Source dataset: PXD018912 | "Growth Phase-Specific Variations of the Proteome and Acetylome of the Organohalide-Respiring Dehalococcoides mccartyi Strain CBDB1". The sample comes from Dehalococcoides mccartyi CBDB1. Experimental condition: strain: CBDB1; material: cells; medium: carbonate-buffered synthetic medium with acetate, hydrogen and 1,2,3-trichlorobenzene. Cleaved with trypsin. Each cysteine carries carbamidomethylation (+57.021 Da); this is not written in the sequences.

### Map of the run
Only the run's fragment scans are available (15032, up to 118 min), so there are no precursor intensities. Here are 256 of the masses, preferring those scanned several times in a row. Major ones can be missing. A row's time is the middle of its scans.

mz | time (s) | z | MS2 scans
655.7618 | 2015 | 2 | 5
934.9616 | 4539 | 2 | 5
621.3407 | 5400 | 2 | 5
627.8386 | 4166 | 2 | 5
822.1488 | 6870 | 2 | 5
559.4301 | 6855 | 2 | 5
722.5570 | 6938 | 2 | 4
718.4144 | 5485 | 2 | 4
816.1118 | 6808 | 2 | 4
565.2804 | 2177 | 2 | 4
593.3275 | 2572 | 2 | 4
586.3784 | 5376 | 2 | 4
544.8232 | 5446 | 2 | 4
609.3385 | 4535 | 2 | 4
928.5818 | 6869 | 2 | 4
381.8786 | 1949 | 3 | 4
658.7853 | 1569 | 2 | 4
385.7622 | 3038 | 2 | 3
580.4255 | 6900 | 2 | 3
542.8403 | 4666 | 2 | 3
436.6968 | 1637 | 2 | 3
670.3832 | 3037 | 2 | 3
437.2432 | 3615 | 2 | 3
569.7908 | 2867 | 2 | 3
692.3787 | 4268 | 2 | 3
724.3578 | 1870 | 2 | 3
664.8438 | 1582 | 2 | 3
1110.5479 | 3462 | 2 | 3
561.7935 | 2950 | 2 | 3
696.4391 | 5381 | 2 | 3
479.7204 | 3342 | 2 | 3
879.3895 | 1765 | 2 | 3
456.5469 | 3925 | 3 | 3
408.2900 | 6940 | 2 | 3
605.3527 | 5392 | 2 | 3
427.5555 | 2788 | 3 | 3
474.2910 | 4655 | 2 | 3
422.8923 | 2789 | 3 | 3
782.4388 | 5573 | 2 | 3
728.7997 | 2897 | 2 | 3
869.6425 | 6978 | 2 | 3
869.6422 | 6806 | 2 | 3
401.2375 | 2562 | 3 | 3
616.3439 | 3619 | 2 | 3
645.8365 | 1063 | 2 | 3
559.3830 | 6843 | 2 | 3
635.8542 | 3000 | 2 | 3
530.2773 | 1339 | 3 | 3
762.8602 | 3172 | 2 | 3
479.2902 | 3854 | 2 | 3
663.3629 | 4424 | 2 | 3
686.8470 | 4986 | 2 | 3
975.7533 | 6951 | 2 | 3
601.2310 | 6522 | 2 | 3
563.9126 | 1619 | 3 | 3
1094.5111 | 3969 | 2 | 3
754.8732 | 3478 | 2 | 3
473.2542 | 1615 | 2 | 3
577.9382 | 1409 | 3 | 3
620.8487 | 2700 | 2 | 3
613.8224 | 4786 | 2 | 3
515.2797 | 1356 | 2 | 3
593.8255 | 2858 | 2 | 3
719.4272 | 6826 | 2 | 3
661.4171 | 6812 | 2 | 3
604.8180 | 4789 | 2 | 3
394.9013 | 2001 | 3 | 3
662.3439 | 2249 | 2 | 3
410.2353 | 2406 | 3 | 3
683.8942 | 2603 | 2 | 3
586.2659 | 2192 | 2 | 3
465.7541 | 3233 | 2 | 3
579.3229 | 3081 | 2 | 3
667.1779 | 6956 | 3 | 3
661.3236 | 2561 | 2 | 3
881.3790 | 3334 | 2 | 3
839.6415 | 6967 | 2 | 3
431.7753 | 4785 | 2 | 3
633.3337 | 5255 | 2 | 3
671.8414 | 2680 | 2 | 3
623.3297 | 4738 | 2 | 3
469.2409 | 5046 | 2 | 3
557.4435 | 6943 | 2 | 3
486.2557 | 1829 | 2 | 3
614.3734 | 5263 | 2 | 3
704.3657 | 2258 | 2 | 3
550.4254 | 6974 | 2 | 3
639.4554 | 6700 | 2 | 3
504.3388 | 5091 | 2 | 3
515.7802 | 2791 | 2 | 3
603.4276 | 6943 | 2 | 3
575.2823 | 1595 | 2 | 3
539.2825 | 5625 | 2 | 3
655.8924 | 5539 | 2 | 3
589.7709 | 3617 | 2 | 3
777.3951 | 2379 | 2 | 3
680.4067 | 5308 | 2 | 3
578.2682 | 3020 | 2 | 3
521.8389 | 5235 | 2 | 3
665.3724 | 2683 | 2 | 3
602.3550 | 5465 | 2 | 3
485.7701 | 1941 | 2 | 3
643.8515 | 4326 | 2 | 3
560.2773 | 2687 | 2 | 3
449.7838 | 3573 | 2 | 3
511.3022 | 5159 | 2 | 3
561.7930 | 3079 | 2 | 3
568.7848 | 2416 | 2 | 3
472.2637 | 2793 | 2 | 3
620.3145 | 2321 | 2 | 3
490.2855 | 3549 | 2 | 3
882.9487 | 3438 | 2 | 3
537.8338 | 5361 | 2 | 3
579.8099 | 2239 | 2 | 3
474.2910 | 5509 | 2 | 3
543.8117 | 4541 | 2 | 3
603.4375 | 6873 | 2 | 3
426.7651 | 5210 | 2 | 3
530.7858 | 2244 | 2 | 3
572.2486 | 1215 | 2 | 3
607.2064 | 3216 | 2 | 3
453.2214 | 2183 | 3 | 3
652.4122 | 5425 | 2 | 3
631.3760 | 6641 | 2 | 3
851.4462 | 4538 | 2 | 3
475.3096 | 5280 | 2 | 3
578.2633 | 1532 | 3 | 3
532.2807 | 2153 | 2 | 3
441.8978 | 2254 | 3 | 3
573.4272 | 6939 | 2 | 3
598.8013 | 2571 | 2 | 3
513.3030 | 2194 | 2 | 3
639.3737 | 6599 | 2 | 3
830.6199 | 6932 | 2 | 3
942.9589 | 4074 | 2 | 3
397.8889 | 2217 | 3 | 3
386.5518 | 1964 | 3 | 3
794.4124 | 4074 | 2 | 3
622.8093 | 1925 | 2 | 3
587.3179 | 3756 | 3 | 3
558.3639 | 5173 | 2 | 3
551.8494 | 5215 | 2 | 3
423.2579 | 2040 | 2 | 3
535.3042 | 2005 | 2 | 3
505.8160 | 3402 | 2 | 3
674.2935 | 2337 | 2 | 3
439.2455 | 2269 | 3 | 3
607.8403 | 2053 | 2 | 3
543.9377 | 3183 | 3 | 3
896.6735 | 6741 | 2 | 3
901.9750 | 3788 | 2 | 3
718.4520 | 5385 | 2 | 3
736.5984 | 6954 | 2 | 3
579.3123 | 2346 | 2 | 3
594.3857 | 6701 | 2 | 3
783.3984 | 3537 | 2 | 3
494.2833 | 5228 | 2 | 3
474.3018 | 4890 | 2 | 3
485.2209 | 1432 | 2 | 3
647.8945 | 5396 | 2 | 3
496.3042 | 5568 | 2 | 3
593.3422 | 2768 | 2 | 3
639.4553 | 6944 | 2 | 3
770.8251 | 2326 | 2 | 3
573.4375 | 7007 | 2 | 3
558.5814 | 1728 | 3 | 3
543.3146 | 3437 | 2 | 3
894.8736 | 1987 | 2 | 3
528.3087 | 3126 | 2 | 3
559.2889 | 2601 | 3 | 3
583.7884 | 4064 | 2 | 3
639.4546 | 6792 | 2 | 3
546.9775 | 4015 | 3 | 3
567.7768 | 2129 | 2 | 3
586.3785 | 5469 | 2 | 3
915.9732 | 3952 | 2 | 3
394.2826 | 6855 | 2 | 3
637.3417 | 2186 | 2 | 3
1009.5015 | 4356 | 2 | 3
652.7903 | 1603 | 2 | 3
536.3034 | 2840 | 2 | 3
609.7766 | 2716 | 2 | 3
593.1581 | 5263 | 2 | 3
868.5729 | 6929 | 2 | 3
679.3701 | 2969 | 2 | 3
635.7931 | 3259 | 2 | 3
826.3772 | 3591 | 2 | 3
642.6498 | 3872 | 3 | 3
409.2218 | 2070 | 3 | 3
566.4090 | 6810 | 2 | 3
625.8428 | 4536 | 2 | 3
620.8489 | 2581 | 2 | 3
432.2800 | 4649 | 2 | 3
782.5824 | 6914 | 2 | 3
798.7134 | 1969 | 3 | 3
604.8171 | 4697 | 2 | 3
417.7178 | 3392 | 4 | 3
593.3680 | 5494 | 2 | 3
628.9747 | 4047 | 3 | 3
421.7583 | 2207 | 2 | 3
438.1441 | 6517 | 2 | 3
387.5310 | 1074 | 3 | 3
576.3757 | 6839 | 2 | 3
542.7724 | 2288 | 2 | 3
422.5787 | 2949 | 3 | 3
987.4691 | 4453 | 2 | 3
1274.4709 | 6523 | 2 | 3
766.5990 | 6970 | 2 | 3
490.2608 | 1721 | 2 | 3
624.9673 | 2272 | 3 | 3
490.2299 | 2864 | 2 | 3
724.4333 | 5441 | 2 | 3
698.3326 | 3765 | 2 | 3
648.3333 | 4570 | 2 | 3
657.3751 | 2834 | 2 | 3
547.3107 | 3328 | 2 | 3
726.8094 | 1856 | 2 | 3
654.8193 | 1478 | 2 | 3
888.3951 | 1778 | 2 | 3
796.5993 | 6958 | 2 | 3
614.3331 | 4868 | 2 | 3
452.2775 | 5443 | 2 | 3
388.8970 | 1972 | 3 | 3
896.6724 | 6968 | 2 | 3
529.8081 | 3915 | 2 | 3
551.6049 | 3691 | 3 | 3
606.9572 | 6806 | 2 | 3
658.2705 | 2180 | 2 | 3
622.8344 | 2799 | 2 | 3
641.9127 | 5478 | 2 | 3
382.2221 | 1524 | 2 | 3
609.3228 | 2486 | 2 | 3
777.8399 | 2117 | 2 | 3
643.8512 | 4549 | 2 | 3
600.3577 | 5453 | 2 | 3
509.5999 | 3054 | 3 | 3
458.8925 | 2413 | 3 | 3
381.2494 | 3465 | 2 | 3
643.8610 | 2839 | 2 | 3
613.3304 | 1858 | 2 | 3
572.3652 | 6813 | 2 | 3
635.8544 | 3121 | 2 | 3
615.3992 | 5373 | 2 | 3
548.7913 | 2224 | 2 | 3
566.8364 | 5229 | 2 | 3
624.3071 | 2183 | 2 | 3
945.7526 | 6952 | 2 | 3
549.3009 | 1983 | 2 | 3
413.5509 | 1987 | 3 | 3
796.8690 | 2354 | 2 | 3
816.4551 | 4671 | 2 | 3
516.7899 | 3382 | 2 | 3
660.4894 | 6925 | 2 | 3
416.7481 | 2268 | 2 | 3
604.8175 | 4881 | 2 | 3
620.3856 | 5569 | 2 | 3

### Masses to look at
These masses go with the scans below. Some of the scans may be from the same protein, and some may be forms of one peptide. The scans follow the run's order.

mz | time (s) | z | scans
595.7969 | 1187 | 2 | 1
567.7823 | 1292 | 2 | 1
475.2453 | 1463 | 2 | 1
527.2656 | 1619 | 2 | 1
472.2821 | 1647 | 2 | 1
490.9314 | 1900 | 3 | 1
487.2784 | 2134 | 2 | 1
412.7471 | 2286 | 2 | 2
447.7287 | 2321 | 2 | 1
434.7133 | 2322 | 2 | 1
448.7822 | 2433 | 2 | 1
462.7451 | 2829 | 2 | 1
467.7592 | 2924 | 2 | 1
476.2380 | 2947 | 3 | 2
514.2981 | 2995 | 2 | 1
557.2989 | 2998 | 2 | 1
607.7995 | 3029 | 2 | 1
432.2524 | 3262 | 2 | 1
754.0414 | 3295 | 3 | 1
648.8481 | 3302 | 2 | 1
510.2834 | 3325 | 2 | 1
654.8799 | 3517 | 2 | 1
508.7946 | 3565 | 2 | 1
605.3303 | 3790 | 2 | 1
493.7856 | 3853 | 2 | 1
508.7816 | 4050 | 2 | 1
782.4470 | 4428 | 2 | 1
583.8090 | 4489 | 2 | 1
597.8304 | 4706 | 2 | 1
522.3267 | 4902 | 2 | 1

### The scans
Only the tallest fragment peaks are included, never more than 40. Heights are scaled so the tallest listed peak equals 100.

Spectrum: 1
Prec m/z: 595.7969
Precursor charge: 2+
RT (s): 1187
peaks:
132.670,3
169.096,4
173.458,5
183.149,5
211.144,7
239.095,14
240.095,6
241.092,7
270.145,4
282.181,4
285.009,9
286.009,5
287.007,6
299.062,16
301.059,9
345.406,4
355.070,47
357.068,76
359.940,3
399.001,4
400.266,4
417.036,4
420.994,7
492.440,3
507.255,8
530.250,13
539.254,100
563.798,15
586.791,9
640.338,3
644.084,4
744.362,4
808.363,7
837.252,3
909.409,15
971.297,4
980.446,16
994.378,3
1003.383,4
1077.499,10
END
Peptide call: IPATSM(+15.99)EAAQR [0.60]
Matched peaks: {"539.254": "y10++", "980.446": "y9", "563.798": "prec-CH4SO++", "909.409": "y8", "530.250": "y10-H2O++", "1077.499": "y10", "586.791": "prec-H2O++", "507.255": "y10-CH4SO++", "211.144": "b2", "808.363": "y7", "183.149": "a2", "282.181": "b3", "744.362": "y7-CH4SO", "270.145": "int PAT"}

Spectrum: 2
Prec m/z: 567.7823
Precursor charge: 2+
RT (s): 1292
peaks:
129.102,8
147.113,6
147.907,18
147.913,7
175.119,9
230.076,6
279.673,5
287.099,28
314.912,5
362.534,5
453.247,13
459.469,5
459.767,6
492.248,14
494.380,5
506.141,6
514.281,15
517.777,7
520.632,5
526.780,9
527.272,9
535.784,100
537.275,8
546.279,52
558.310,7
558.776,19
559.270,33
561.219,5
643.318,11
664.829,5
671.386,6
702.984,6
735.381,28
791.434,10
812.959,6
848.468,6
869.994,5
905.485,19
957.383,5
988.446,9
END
Peptide call: (+43.01)-GEGLSRPM(+15.99)TK [0.85]
Matched peaks: {"535.784": "prec-CH4SO++", "559.270": "prec-NH3++", "287.099": "b3", "735.381": "y6", "558.776": "prec-H2O++", "905.485": "y8", "492.248": "y4", "453.247": "y8++", "643.318": "b6", "988.446": "b9", "129.102": "y1-H2O", "848.468": "y7", "671.386": "y6-CH4SO", "147.113": "y1", "230.076": "b2"}

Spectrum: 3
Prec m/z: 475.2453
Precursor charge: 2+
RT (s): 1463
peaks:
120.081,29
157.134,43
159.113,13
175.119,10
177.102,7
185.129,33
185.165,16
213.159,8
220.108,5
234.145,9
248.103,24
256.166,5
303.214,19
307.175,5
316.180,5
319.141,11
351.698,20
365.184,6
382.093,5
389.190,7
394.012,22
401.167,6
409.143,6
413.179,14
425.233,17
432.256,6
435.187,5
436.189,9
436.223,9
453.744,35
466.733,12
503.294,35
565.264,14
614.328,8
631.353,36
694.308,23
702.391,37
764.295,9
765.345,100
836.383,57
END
Peptide call: (+43.01)-GFAQAEKR [0.85]
Matched peaks: {"702.391": "y6", "631.353": "y5", "503.294": "y4", "120.081": "immonium F", "248.103": "b2", "351.698": "y6++", "303.214": "y2", "425.233": "y7++", "466.733": "prec-NH3++", "319.141": "b3", "175.119": "y1", "614.328": "y5-NH3", "432.256": "y3", "220.108": "a2", "316.180": "y5++", "307.175": "y5-H2O++"}

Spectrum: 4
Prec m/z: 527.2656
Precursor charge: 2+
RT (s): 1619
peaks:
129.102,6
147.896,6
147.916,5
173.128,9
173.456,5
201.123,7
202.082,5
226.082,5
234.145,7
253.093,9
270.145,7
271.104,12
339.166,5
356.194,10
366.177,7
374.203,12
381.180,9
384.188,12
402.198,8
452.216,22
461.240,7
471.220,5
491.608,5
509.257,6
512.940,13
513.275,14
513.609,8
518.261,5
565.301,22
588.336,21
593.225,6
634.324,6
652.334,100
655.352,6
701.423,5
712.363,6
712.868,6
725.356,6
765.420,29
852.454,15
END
Peptide call: GGSSLSLAM(+15.99)SK [0.99]
Matched peaks: {"652.334": "y6", "765.420": "y7", "452.216": "y4", "565.301": "y5", "588.336": "y6-CH4SO", "852.454": "y8", "271.104": "b4-H2O", "374.203": "y7-H2O++", "384.188": "b5-H2O", "173.128": "int SL-CO", "381.180": "y3", "402.198": "b5", "461.240": "y9-H2O++", "234.145": "y2", "201.123": "int SL", "634.324": "y6-H2O", "129.102": "y1-H2O", "701.423": "y7-CH4SO", "471.220": "b6-H2O", "202.082": "b3", "518.261": "prec-H2O++"}

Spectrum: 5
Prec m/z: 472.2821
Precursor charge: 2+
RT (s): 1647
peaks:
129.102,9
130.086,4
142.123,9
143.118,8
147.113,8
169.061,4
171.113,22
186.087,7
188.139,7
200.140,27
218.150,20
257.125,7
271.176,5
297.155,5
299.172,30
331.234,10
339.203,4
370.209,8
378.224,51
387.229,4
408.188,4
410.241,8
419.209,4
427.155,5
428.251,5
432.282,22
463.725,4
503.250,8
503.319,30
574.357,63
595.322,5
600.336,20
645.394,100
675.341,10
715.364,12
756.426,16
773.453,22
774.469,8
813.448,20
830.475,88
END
Peptide call: LGQAAATIAK [0.99]
Matched peaks: {"645.394": "y7", "830.475": "y9", "574.357": "y6", "378.224": "y8-H2O++", "299.172": "b3", "503.319": "y5", "200.140": "y2-H2O", "171.113": "b2", "773.453": "y8", "432.282": "y4", "813.448": "y9-NH3", "218.150": "y2", "756.426": "y8-NH3", "331.234": "y3", "129.102": "y1-H2O", "147.113": "y1", "370.209": "b4", "143.118": "a2", "186.087": "int GQ", "257.125": "int GQA", "595.322": "b7-H2O", "271.176": "a3", "387.229": "y8++", "130.086": "y1-NH3"}

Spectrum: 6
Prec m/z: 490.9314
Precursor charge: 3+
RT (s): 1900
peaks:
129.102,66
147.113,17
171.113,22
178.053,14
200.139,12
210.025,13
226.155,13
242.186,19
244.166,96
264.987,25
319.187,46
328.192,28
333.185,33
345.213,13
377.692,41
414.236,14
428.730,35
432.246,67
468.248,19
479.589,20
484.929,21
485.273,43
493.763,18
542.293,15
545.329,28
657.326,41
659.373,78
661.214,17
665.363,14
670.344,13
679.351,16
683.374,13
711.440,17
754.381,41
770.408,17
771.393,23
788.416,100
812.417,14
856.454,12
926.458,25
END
Peptide call: LKENPTENISTPK [0.99]
Matched peaks: {"788.416": "y7", "244.166": "y2", "659.373": "y6", "432.246": "y4", "129.102": "y1-H2O", "485.273": "b4", "333.185": "b6-H2O++", "545.329": "y5", "926.458": "b8", "771.393": "y7-NH3", "484.929": "prec-H2O+++", "468.248": "b4-NH3", "242.186": "b2", "493.763": "y9++", "770.408": "y7-H2O", "147.113": "y1", "679.351": "y12++", "414.236": "y4-H2O", "665.363": "b6-H2O", "812.417": "b7", "226.155": "y2-H2O", "670.344": "y12-H2O++", "345.213": "y3", "683.374": "b6"}

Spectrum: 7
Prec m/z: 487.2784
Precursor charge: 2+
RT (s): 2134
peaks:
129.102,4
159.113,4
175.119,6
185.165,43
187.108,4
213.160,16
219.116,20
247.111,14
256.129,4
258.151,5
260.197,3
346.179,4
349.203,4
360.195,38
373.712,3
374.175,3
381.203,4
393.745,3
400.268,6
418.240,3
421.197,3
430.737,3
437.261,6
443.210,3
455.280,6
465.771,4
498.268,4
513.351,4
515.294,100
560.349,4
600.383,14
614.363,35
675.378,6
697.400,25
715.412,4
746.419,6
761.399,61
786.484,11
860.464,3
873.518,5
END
Peptide call: LVM(+15.99)VPTAAR [0.99]
Matched peaks: {"515.294": "y5", "761.399": "y7", "185.165": "a2", "360.195": "b3", "614.363": "y6", "697.400": "y7-CH4SO", "219.116": "int VM(+15.99)-CO", "213.160": "b2", "247.111": "int VM(+15.99)", "455.280": "prec-CH4SO++", "175.119": "y1", "258.151": "y5++", "349.203": "y7-CH4SO++", "346.179": "int VM(+15.99)V", "381.203": "y7++", "498.268": "y5-NH3", "430.737": "y8++", "860.464": "y8", "418.240": "y4"}

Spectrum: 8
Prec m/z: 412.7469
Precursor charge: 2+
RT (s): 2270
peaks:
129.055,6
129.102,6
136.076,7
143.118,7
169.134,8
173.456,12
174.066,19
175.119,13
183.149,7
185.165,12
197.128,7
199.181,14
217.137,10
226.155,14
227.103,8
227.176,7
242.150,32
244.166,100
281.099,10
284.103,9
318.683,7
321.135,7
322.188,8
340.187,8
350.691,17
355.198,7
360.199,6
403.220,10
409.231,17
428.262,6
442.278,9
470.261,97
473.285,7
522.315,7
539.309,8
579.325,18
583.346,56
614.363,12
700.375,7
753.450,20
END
Peptide call: AGILPEPK [0.99]
Matched peaks: {"244.166": "y2", "470.261": "y4", "583.346": "y5", "242.150": "b3", "753.450": "y7", "226.155": "y2-H2O", "199.181": "int IL-CO", "340.187": "int LPE", "227.103": "int PE", "227.176": "int IL", "355.198": "y3-H2O", "129.102": "y1-H2O"}

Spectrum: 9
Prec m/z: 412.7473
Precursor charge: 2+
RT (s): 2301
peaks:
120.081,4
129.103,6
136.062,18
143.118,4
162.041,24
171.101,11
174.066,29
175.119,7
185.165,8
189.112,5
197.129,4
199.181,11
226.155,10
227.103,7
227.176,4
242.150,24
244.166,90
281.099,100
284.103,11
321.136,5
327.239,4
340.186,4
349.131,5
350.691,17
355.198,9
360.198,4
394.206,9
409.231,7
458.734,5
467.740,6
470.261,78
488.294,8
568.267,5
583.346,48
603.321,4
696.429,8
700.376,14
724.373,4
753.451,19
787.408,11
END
Same precursor as scan 8. Recurring here: that scan's b3, y2, y4, y5 and y7.
Peptide call: AGILPEPK [0.99]
Matched peaks: {"244.166": "y2", "470.261": "y4", "583.346": "y5", "242.150": "b3", "753.451": "y7", "199.181": "int IL-CO", "226.155": "y2-H2O", "355.198": "y3-H2O", "696.429": "y6", "227.103": "int PE", "129.103": "y1-H2O", "340.186": "int LPE", "227.176": "int IL"}

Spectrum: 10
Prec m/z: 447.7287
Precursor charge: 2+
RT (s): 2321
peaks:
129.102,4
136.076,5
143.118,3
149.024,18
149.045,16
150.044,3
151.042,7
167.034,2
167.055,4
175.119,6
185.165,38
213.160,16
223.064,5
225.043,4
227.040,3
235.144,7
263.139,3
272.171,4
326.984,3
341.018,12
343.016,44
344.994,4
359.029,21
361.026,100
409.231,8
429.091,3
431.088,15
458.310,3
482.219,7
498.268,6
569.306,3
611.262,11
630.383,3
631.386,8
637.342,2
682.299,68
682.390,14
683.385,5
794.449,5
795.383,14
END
Peptide call: VLAECFR [0.98]
Matched peaks: {"682.299": "y5", "185.165": "a2", "213.160": "b2", "795.383": "y6", "611.262": "y4", "482.219": "y3", "175.119": "y1"}

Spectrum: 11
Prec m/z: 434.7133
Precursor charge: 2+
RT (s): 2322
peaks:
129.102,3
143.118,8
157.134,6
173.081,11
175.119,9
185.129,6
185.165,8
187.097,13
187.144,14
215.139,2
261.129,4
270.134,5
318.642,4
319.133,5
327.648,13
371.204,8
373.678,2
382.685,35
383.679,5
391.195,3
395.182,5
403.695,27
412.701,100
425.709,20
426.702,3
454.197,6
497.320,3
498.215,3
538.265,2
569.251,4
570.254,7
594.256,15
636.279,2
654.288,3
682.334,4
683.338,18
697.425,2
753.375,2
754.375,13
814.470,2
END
Peptide call: no confident match

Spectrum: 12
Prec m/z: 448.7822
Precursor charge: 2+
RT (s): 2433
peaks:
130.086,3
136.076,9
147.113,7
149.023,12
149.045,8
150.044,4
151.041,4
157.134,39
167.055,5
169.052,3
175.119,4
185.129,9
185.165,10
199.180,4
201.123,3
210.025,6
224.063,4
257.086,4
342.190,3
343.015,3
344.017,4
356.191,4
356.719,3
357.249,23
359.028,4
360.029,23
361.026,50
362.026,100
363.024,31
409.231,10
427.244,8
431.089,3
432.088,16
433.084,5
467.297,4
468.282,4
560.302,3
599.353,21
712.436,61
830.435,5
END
Peptide call: ALLNQPIK [0.95]
Matched peaks: {"712.436": "y6", "157.134": "a2", "357.249": "y3", "599.353": "y5", "185.129": "b2", "147.113": "y1", "356.191": "int LNQ", "468.282": "y4-NH3", "467.297": "y4-H2O", "130.086": "y1-NH3", "356.719": "y6++"}

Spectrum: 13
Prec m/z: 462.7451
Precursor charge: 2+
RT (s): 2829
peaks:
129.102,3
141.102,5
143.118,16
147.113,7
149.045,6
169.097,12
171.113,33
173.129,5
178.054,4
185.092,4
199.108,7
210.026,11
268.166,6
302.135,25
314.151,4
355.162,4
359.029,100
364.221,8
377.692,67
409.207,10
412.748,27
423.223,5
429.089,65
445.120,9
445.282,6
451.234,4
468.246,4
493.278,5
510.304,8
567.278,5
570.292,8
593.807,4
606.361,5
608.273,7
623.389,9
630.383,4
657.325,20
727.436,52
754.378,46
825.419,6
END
Peptide call: VAPSFFEK [0.99]
Matched peaks: {"377.692": "y6++", "754.378": "y6", "171.113": "b2", "657.325": "y5", "143.118": "a2", "570.292": "y4", "147.113": "y1", "608.273": "int PSFFE", "268.166": "b3", "825.419": "y7", "423.223": "y3", "129.102": "y1-H2O"}

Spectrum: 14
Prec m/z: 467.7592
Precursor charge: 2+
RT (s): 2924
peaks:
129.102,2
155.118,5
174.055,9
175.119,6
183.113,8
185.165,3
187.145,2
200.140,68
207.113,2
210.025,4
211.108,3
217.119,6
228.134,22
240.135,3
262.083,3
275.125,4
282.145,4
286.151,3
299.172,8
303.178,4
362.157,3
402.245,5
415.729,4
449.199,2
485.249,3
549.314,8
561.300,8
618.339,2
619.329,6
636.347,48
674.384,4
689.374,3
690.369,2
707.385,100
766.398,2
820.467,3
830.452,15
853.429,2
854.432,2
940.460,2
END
Peptide call: NLASFVQR [0.99]
Matched peaks: {"707.385": "y6", "200.140": "a2", "636.347": "y5", "228.134": "b2", "549.314": "y4", "299.172": "b3", "175.119": "y1", "402.245": "y3", "303.178": "y2", "282.145": "b3-NH3", "286.151": "y2-NH3", "689.374": "y6-H2O", "211.108": "b2-NH3", "820.467": "y7", "618.339": "y5-H2O"}

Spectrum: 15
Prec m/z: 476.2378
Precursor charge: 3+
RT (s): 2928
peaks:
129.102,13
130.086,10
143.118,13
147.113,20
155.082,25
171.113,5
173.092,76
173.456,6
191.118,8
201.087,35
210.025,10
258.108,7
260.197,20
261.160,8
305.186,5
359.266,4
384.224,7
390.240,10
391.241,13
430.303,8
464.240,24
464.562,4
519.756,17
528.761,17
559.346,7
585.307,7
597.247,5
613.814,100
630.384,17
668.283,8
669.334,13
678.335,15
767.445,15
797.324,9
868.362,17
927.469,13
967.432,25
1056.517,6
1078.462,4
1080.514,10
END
Peptide call: AEGLECHAEAVLK [0.99]
Matched peaks: {"613.814": "y11++", "173.092": "a2", "201.087": "b2", "464.240": "y8++", "147.113": "y1", "260.197": "y2", "519.756": "y9-H2O++", "528.761": "y9++", "630.384": "y6", "868.362": "b8", "767.445": "y7", "678.335": "y12++", "927.469": "y8", "669.334": "y12-H2O++", "143.118": "int GL-CO", "129.102": "y1-H2O", "130.086": "y1-NH3", "797.324": "b7", "430.303": "y4", "559.346": "y5", "585.307": "y10++", "384.224": "y7++", "258.108": "b3", "1056.517": "y9", "171.113": "int GL", "359.266": "y3"}

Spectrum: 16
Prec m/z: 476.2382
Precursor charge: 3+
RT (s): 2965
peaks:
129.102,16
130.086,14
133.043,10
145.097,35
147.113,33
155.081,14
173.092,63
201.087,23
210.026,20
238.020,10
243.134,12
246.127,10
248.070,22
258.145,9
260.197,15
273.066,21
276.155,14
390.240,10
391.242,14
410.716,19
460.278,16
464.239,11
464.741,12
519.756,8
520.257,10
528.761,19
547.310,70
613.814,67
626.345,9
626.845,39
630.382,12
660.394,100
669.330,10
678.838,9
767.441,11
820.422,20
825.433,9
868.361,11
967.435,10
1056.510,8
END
The same precursor as scan 15. Recurring here: scan 15's y1, y2, y6, y7, y8++, y9, y9++ and y11++.
Peptide call: AEGLECHAEAVLK [0.99]
Matched peaks: {"613.814": "y11++", "173.092": "a2", "147.113": "y1", "201.087": "b2", "528.761": "y9++", "129.102": "y1-H2O", "260.197": "y2", "130.086": "y1-NH3", "464.741": "y8++ iso1", "630.382": "y6", "464.239": "y8++", "868.361": "b8", "767.441": "y7", "669.330": "y12-H2O++", "520.257": "y9-H2O++ iso1", "133.043": "immonium C(cam)", "519.756": "y9-H2O++", "1056.510": "y9"}

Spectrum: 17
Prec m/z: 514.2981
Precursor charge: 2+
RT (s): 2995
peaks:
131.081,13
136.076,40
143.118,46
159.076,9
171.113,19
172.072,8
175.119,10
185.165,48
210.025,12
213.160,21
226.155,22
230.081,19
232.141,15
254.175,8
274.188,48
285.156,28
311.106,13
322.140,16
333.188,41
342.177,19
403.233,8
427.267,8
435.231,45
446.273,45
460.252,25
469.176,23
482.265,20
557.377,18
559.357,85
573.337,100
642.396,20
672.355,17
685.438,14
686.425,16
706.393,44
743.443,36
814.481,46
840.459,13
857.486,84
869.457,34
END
Peptide call: AVNGIIADVR [0.99]
Matched peaks: {"573.337": "y5", "857.486": "y8", "274.188": "y2", "143.118": "a2", "743.443": "y7", "285.156": "b3", "460.252": "y4", "171.113": "b2", "342.177": "b4", "686.425": "y6", "840.459": "y8-NH3", "175.119": "y1"}
Likely also present: SAYM(+15.99)LITGR/2 at m/z 514.27, with b2 159.076, y2 232.141, b3 322.140, y3 333.188, y4 446.273, b4 469.176, y5 559.357, y6 706.393, y7 869.457

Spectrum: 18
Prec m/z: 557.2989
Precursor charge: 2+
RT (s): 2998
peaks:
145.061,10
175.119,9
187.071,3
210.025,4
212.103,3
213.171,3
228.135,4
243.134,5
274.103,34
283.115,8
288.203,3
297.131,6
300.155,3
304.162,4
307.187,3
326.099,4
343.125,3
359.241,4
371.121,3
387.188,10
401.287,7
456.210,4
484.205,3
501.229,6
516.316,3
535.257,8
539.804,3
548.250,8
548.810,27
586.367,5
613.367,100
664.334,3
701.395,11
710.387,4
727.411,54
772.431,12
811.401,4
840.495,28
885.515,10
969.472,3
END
Peptide call: SGELNPDIIR [0.99]
Matched peaks: {"613.367": "y5", "727.411": "y6", "274.103": "b3", "840.495": "y7", "145.061": "b2", "387.188": "b4", "175.119": "y1", "401.287": "y3", "501.229": "b5", "243.134": "int EL", "228.135": "int LN", "710.387": "y6-NH3", "484.205": "b5-NH3", "288.203": "y2", "300.155": "int GEL", "516.316": "y4", "307.187": "y5++", "187.071": "int GE", "212.103": "int NP"}

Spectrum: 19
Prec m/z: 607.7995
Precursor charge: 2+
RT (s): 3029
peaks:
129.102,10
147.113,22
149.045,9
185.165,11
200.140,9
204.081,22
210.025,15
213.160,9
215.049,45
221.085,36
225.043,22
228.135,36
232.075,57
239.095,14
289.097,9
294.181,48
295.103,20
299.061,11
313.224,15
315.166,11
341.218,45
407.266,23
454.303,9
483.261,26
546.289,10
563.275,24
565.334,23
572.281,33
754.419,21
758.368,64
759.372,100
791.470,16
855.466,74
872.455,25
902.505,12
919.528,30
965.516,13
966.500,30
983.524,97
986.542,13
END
Peptide call: ACQTM(+15.99)SLLFK [0.99]
Matched peaks: {"983.524": "y8", "855.466": "y7", "232.075": "b2", "294.181": "y2", "572.281": "y9++", "919.528": "y8-CH4SO", "966.500": "y8-NH3", "483.261": "y8-H2O++", "563.275": "y9-H2O++", "407.266": "y3", "204.081": "a2", "147.113": "y1", "754.419": "y6", "791.470": "y7-CH4SO", "965.516": "y8-H2O", "129.102": "y1-H2O", "289.097": "int CQ"}
Likely also present: GGIIIPDAAQEK/2 at m/z 606.34, with b3 228.135, b4 341.218, b5 454.303, y5 546.289, y7 758.368

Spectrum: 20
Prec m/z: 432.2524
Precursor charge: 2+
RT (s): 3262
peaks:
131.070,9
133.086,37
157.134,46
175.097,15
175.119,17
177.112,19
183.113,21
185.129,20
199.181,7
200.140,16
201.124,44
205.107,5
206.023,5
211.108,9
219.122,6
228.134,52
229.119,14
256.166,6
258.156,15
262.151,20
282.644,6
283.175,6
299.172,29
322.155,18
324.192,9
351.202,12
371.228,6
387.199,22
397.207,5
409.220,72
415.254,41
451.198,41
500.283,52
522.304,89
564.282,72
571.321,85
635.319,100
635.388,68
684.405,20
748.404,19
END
Peptide call: EVILFSR [0.99]
Matched peaks: {"522.304": "y4", "409.220": "y3", "635.388": "y5", "201.124": "a2", "262.151": "y2", "175.119": "y1", "229.119": "b2", "324.192": "b3-H2O", "211.108": "b2-H2O"}

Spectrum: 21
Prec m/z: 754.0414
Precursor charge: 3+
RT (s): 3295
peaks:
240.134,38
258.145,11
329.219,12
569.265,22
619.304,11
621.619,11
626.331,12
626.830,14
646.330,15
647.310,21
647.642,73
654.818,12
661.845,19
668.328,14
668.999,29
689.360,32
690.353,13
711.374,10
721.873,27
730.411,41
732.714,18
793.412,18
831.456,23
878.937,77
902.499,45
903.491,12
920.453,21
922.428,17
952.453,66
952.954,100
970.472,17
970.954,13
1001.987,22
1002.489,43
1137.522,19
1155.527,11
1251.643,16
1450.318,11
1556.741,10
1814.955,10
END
Peptide call: ASVVM(+15.99)GDYVAGPSHALPTSGTAR [0.90]
Matched peaks: {"952.954": "y19++ iso1", "878.937": "y18++", "952.453": "y19++", "1002.489": "b11-CH4SO", "240.134": "b3-H2O", "689.360": "y7", "1001.987": "y20++", "920.453": "y19-CH4SO++", "661.845": "y14++", "1251.643": "y13", "626.830": "y13++ iso1", "668.328": "y20+++", "626.331": "y13++", "258.145": "b3", "711.374": "y15++"}

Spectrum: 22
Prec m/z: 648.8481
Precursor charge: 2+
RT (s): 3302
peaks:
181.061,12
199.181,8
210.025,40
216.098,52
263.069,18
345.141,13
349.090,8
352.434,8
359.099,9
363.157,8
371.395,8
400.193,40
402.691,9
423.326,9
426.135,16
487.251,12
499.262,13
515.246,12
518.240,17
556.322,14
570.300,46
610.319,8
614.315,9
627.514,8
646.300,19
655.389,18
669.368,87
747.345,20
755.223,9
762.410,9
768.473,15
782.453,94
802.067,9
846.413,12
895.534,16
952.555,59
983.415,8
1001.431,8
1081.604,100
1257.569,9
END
Peptide call: unidentified

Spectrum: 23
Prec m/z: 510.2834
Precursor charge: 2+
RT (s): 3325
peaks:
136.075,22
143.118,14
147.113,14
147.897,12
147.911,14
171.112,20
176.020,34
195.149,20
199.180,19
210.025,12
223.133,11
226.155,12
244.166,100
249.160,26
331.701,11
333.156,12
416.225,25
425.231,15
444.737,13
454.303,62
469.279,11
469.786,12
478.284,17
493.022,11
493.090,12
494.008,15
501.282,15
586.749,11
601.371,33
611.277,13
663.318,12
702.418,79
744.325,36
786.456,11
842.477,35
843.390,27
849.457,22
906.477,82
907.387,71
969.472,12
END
Peptide call: LGM(+15.99)TFPLPK [0.99]
Matched peaks: {"244.166": "y2", "906.477": "y8", "702.418": "y6", "454.303": "y4", "842.477": "y8-CH4SO", "601.371": "y5", "416.225": "y7-H2O++", "849.457": "y7", "171.112": "b2", "478.284": "prec-CH4SO++", "501.282": "prec-H2O++", "425.231": "y7++", "143.118": "a2", "147.113": "y1", "444.737": "y8-H2O++", "226.155": "y2-H2O", "663.318": "b6"}

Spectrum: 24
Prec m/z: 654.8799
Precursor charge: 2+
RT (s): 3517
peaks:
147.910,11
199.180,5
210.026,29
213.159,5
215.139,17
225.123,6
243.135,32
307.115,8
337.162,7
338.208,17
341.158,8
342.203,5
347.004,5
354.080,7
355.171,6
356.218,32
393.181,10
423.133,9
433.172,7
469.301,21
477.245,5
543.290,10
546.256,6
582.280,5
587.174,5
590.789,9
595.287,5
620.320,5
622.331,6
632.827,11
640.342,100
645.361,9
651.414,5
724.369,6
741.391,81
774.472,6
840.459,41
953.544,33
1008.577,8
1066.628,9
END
Peptide call: EIILVTPPGANGK [0.99]
Matched peaks: {"640.342": "y7", "741.391": "y8", "840.459": "y9", "953.544": "y10", "243.135": "b2", "356.218": "b3", "469.301": "b4", "215.139": "a2", "338.208": "b3-H2O", "543.290": "y6", "1066.628": "y11", "225.123": "b2-H2O", "724.369": "y8-NH3", "213.159": "int LV", "651.414": "b6-H2O"}

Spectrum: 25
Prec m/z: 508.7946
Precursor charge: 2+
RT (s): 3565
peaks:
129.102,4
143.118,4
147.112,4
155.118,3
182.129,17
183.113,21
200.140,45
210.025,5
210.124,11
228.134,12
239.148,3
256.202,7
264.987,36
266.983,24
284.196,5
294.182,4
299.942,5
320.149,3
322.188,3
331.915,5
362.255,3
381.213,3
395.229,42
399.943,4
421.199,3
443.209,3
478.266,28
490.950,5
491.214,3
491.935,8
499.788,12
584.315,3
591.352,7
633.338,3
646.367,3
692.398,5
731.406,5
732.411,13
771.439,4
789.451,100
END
Peptide call: QVPTLPSFK [0.98]
Matched peaks: {"789.451": "y7", "200.140": "a2", "395.229": "y7++", "478.266": "y4", "228.134": "b2", "499.788": "prec-H2O++", "210.124": "b2-H2O", "591.352": "y5", "692.398": "y6", "129.102": "y1-H2O", "771.439": "y7-H2O", "294.182": "y2", "147.112": "y1", "381.213": "y3"}

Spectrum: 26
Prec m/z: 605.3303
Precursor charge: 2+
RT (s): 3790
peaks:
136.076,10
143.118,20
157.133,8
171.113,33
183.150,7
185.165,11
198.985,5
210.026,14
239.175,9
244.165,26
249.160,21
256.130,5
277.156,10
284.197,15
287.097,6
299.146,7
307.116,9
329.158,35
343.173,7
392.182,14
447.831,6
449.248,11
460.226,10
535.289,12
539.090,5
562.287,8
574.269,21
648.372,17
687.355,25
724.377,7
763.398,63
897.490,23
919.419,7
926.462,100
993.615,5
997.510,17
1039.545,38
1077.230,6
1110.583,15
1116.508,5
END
Peptide call: VAIYDIYQPK [0.99]
Matched peaks: {"926.462": "y7", "763.398": "y6", "1039.545": "y8", "171.113": "b2", "244.165": "y2", "249.160": "int IY-CO", "143.118": "a2", "648.372": "y5", "1110.583": "y9", "284.197": "b3", "392.182": "int IYD", "535.289": "y4", "277.156": "int IY", "136.076": "immonium Y", "562.287": "b5"}

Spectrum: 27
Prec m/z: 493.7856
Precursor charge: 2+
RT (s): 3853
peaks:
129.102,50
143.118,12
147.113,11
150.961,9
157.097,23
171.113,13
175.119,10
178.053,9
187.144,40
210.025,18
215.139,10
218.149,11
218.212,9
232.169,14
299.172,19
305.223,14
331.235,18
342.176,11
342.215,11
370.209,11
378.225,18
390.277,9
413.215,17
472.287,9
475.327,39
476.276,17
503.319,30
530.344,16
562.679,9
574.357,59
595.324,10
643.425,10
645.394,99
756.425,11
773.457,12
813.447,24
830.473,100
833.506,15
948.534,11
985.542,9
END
Relative to scan 5, the neutral mass is about 43.01 Da heavier. Recurring here: that scan's y1, y2, y3, y5, y6, y7, y8 and y9. Moved by the same mass: scan 5's b3 to 342.176, b4 to 413.215.
Peptide call: (+43.01)-LGQAAATIAK [0.90]
Matched peaks: {"830.473": "y9", "645.394": "y7", "574.357": "y6", "129.102": "a1", "187.144": "int TI-CO", "503.319": "y5", "813.447": "y9-NH3", "157.097": "b1", "378.225": "y8-H2O++", "331.235": "y3", "413.215": "b4", "773.457": "y8", "342.176": "b3", "756.425": "y8-NH3", "218.149": "y2", "147.113": "y1", "215.139": "int TI"}

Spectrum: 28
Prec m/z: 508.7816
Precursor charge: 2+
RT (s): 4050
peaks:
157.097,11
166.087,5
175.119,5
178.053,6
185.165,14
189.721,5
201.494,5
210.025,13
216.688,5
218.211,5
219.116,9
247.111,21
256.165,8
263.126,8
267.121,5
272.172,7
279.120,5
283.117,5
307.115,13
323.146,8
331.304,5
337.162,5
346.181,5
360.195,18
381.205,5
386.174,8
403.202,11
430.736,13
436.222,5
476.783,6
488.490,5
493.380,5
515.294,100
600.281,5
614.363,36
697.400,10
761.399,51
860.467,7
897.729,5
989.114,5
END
Relative to scan 7, this peptide measures about 43.01 Da heavier. The peaks in common include scan 7's y1, y5, y6, y7, y7++, y8 and y8++. Shifted by that mass: that scan's b2 to 256.165, b3 to 403.202.
Peptide call: (+43.01)-LVM(+15.99)VPTAAR [0.80]
Matched peaks: {"515.294": "y5", "761.399": "y7", "614.363": "y6", "247.111": "int VM(+15.99)", "430.736": "y8++", "157.097": "b1", "403.202": "b3", "697.400": "y7-CH4SO", "219.116": "int VM(+15.99)-CO", "256.165": "b2", "860.467": "y8", "476.783": "prec-CH4SO++", "175.119": "y1", "346.181": "int VM(+15.99)V", "381.205": "y7++"}

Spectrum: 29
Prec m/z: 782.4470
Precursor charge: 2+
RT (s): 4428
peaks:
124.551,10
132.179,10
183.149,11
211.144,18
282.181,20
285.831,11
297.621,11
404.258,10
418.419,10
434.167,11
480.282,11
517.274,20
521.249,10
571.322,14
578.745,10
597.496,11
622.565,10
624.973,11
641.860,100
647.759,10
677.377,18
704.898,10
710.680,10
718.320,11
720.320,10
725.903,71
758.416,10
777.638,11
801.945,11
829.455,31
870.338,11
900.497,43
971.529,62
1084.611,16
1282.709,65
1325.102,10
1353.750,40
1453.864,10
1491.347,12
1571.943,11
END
Peptide call: IPAPTLAAAQIAGVDR [0.99]
Matched peaks: {"641.860": "y13++", "725.903": "y15++", "1282.709": "y13", "971.529": "y10", "900.497": "y9", "1353.750": "y14", "829.455": "y8", "517.274": "y5", "282.181": "b3", "211.144": "b2", "677.377": "y14++", "1084.611": "y11", "480.282": "b5", "183.149": "a2", "758.416": "y7"}

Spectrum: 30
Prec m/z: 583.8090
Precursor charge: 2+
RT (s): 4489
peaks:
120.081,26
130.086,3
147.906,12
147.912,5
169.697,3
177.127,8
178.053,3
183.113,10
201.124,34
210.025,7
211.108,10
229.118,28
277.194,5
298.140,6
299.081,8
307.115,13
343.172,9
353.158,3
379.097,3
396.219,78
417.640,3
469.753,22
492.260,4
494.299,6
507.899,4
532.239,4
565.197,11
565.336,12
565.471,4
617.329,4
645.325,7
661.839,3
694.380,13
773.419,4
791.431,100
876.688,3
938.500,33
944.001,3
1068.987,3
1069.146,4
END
Peptide call: EVFPEASFLK [0.99]
Matched peaks: {"791.431": "y7", "396.219": "y7++", "201.124": "a2", "938.500": "y8", "229.118": "b2", "120.081": "immonium F", "469.753": "y8++", "694.380": "y6", "565.336": "y5", "211.108": "b2-H2O", "645.325": "int PEASFL", "494.299": "y4", "298.140": "int PEA", "773.419": "y7-H2O", "532.239": "int PEASF", "130.086": "y1-NH3"}

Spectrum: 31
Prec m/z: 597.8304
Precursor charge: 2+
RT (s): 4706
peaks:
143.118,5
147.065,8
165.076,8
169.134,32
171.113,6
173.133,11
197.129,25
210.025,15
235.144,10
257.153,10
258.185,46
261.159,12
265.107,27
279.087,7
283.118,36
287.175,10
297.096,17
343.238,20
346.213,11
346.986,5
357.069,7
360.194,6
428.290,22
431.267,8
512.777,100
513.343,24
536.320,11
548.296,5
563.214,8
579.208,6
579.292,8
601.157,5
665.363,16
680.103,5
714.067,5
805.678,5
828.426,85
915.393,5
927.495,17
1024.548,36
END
Peptide call: VAPVYEFLTR [0.98]
Matched peaks: {"512.777": "y8++", "828.426": "y6", "1024.548": "y8", "169.134": "int PV-CO", "197.129": "int PV", "927.495": "y7", "665.363": "y5", "261.159": "int FL", "536.320": "y4", "171.113": "b2", "360.194": "int PVY", "548.296": "y9++", "143.118": "a2"}

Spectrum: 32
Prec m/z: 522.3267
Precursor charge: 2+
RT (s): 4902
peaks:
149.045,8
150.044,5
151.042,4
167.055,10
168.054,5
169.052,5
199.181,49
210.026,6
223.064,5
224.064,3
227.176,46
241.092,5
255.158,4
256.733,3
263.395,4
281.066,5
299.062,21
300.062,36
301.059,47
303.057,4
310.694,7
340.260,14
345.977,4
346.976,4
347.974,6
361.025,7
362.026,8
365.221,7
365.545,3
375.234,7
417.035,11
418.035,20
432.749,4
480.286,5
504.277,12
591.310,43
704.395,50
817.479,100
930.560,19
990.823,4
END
Peptide call: ILLLSELSR [0.99]
Matched peaks: {"817.479": "y7", "704.395": "y6", "199.181": "a2", "227.176": "b2", "591.310": "y5", "930.560": "y8", "340.260": "b3", "504.277": "y4", "375.234": "y3"}

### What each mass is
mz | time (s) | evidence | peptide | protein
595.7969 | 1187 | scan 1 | IPATSM(+15.99)EAAQR (uncertain) | pilC, if the peptide is right
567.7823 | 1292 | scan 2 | (+43.01)-GEGLSRPM(+15.99)TK | pilC
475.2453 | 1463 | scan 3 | (+43.01)-GFAQAEKR | hisD
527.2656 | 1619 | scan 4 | GGSSLSLAM(+15.99)SK | pilC
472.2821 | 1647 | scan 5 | LGQAAATIAK | hisD
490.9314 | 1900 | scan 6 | LKENPTENISTPK | xerD
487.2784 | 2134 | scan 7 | LVM(+15.99)VPTAAR | iorA
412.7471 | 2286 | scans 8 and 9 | AGILPEPK | iorA
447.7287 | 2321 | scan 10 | VLAECFR | cbdbA353
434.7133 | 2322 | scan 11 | not assigned | -
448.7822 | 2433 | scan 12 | ALLNQPIK | xerD
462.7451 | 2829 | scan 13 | VAPSFFEK | cbdbA353
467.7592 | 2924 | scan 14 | NLASFVQR | pilC
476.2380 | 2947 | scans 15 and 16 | AEGLECHAEAVLK | hisD
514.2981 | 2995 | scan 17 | AVNGIIADVR | hisD
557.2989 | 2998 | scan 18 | SGELNPDIIR | iorA
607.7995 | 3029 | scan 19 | ACQTM(+15.99)SLLFK | pilC
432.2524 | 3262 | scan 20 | EVILFSR | pilC
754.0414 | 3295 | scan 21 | ASVVM(+15.99)GDYVAGPSHALPTSGTAR | hisD
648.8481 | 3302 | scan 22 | not assigned | -
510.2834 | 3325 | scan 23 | LGM(+15.99)TFPLPK | iorA
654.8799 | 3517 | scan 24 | EIILVTPPGANGK | hisD
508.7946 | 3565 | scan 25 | QVPTLPSFK | iorA
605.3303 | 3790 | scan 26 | VAIYDIYQPK | cbdbA353
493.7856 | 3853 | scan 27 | (+43.01)-LGQAAATIAK | hisD
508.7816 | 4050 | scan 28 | (+43.01)-LVM(+15.99)VPTAAR (uncertain) | iorA, if the peptide is right
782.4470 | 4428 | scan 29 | IPAPTLAAAQIAGVDR | hisD
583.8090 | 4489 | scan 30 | EVFPEASFLK | iorA
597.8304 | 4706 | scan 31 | VAPVYEFLTR | cbdbA353
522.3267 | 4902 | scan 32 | ILLLSELSR | pilC

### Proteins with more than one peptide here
- Scans 2, 4, 14, 19, 20 and 32: 6 peptides of Pilin biogenesis protein (pilC, A0A916KN16). These scans cover residues 63-69, 110-120, 148-155, 261-279 and 314-323 of its 401 residues. Scan 1 may belong here too.
- Scans 3, 5, 15, 16, 17, 21, 24, 27 and 29: 7 peptides of Histidinol dehydrogenase (hisD, Q3ZXL7). These scans cover residues 6-13, 43-52, 162-190, 362-384 and 411-433 of its 436 residues.
- Scans 6 and 12: 2 peptides of Tyrosine recombinase XerC (xerD, A0A916KMU3). These scans cover residues 95-107 and 123-130 of its 302 residues.
- Scans 7, 8, 9, 18, 23, 25 and 30: 6 peptides of Indolepyruvate oxidoreductase subunit IorA (iorA, A0A916NV26). These scans cover residues 176-184, 190-198, 244-262, 305-314 and 320-327 of its 598 residues. Scan 28 may belong here too.
- Scans 10, 13, 26 and 31: 4 peptides of SAM-dependent methyltransferase UbiE/COQ5 family (cbdbA353, A0A916KLW1). These scans cover residues 2-19, 118-124 and 132-141 of its 200 residues.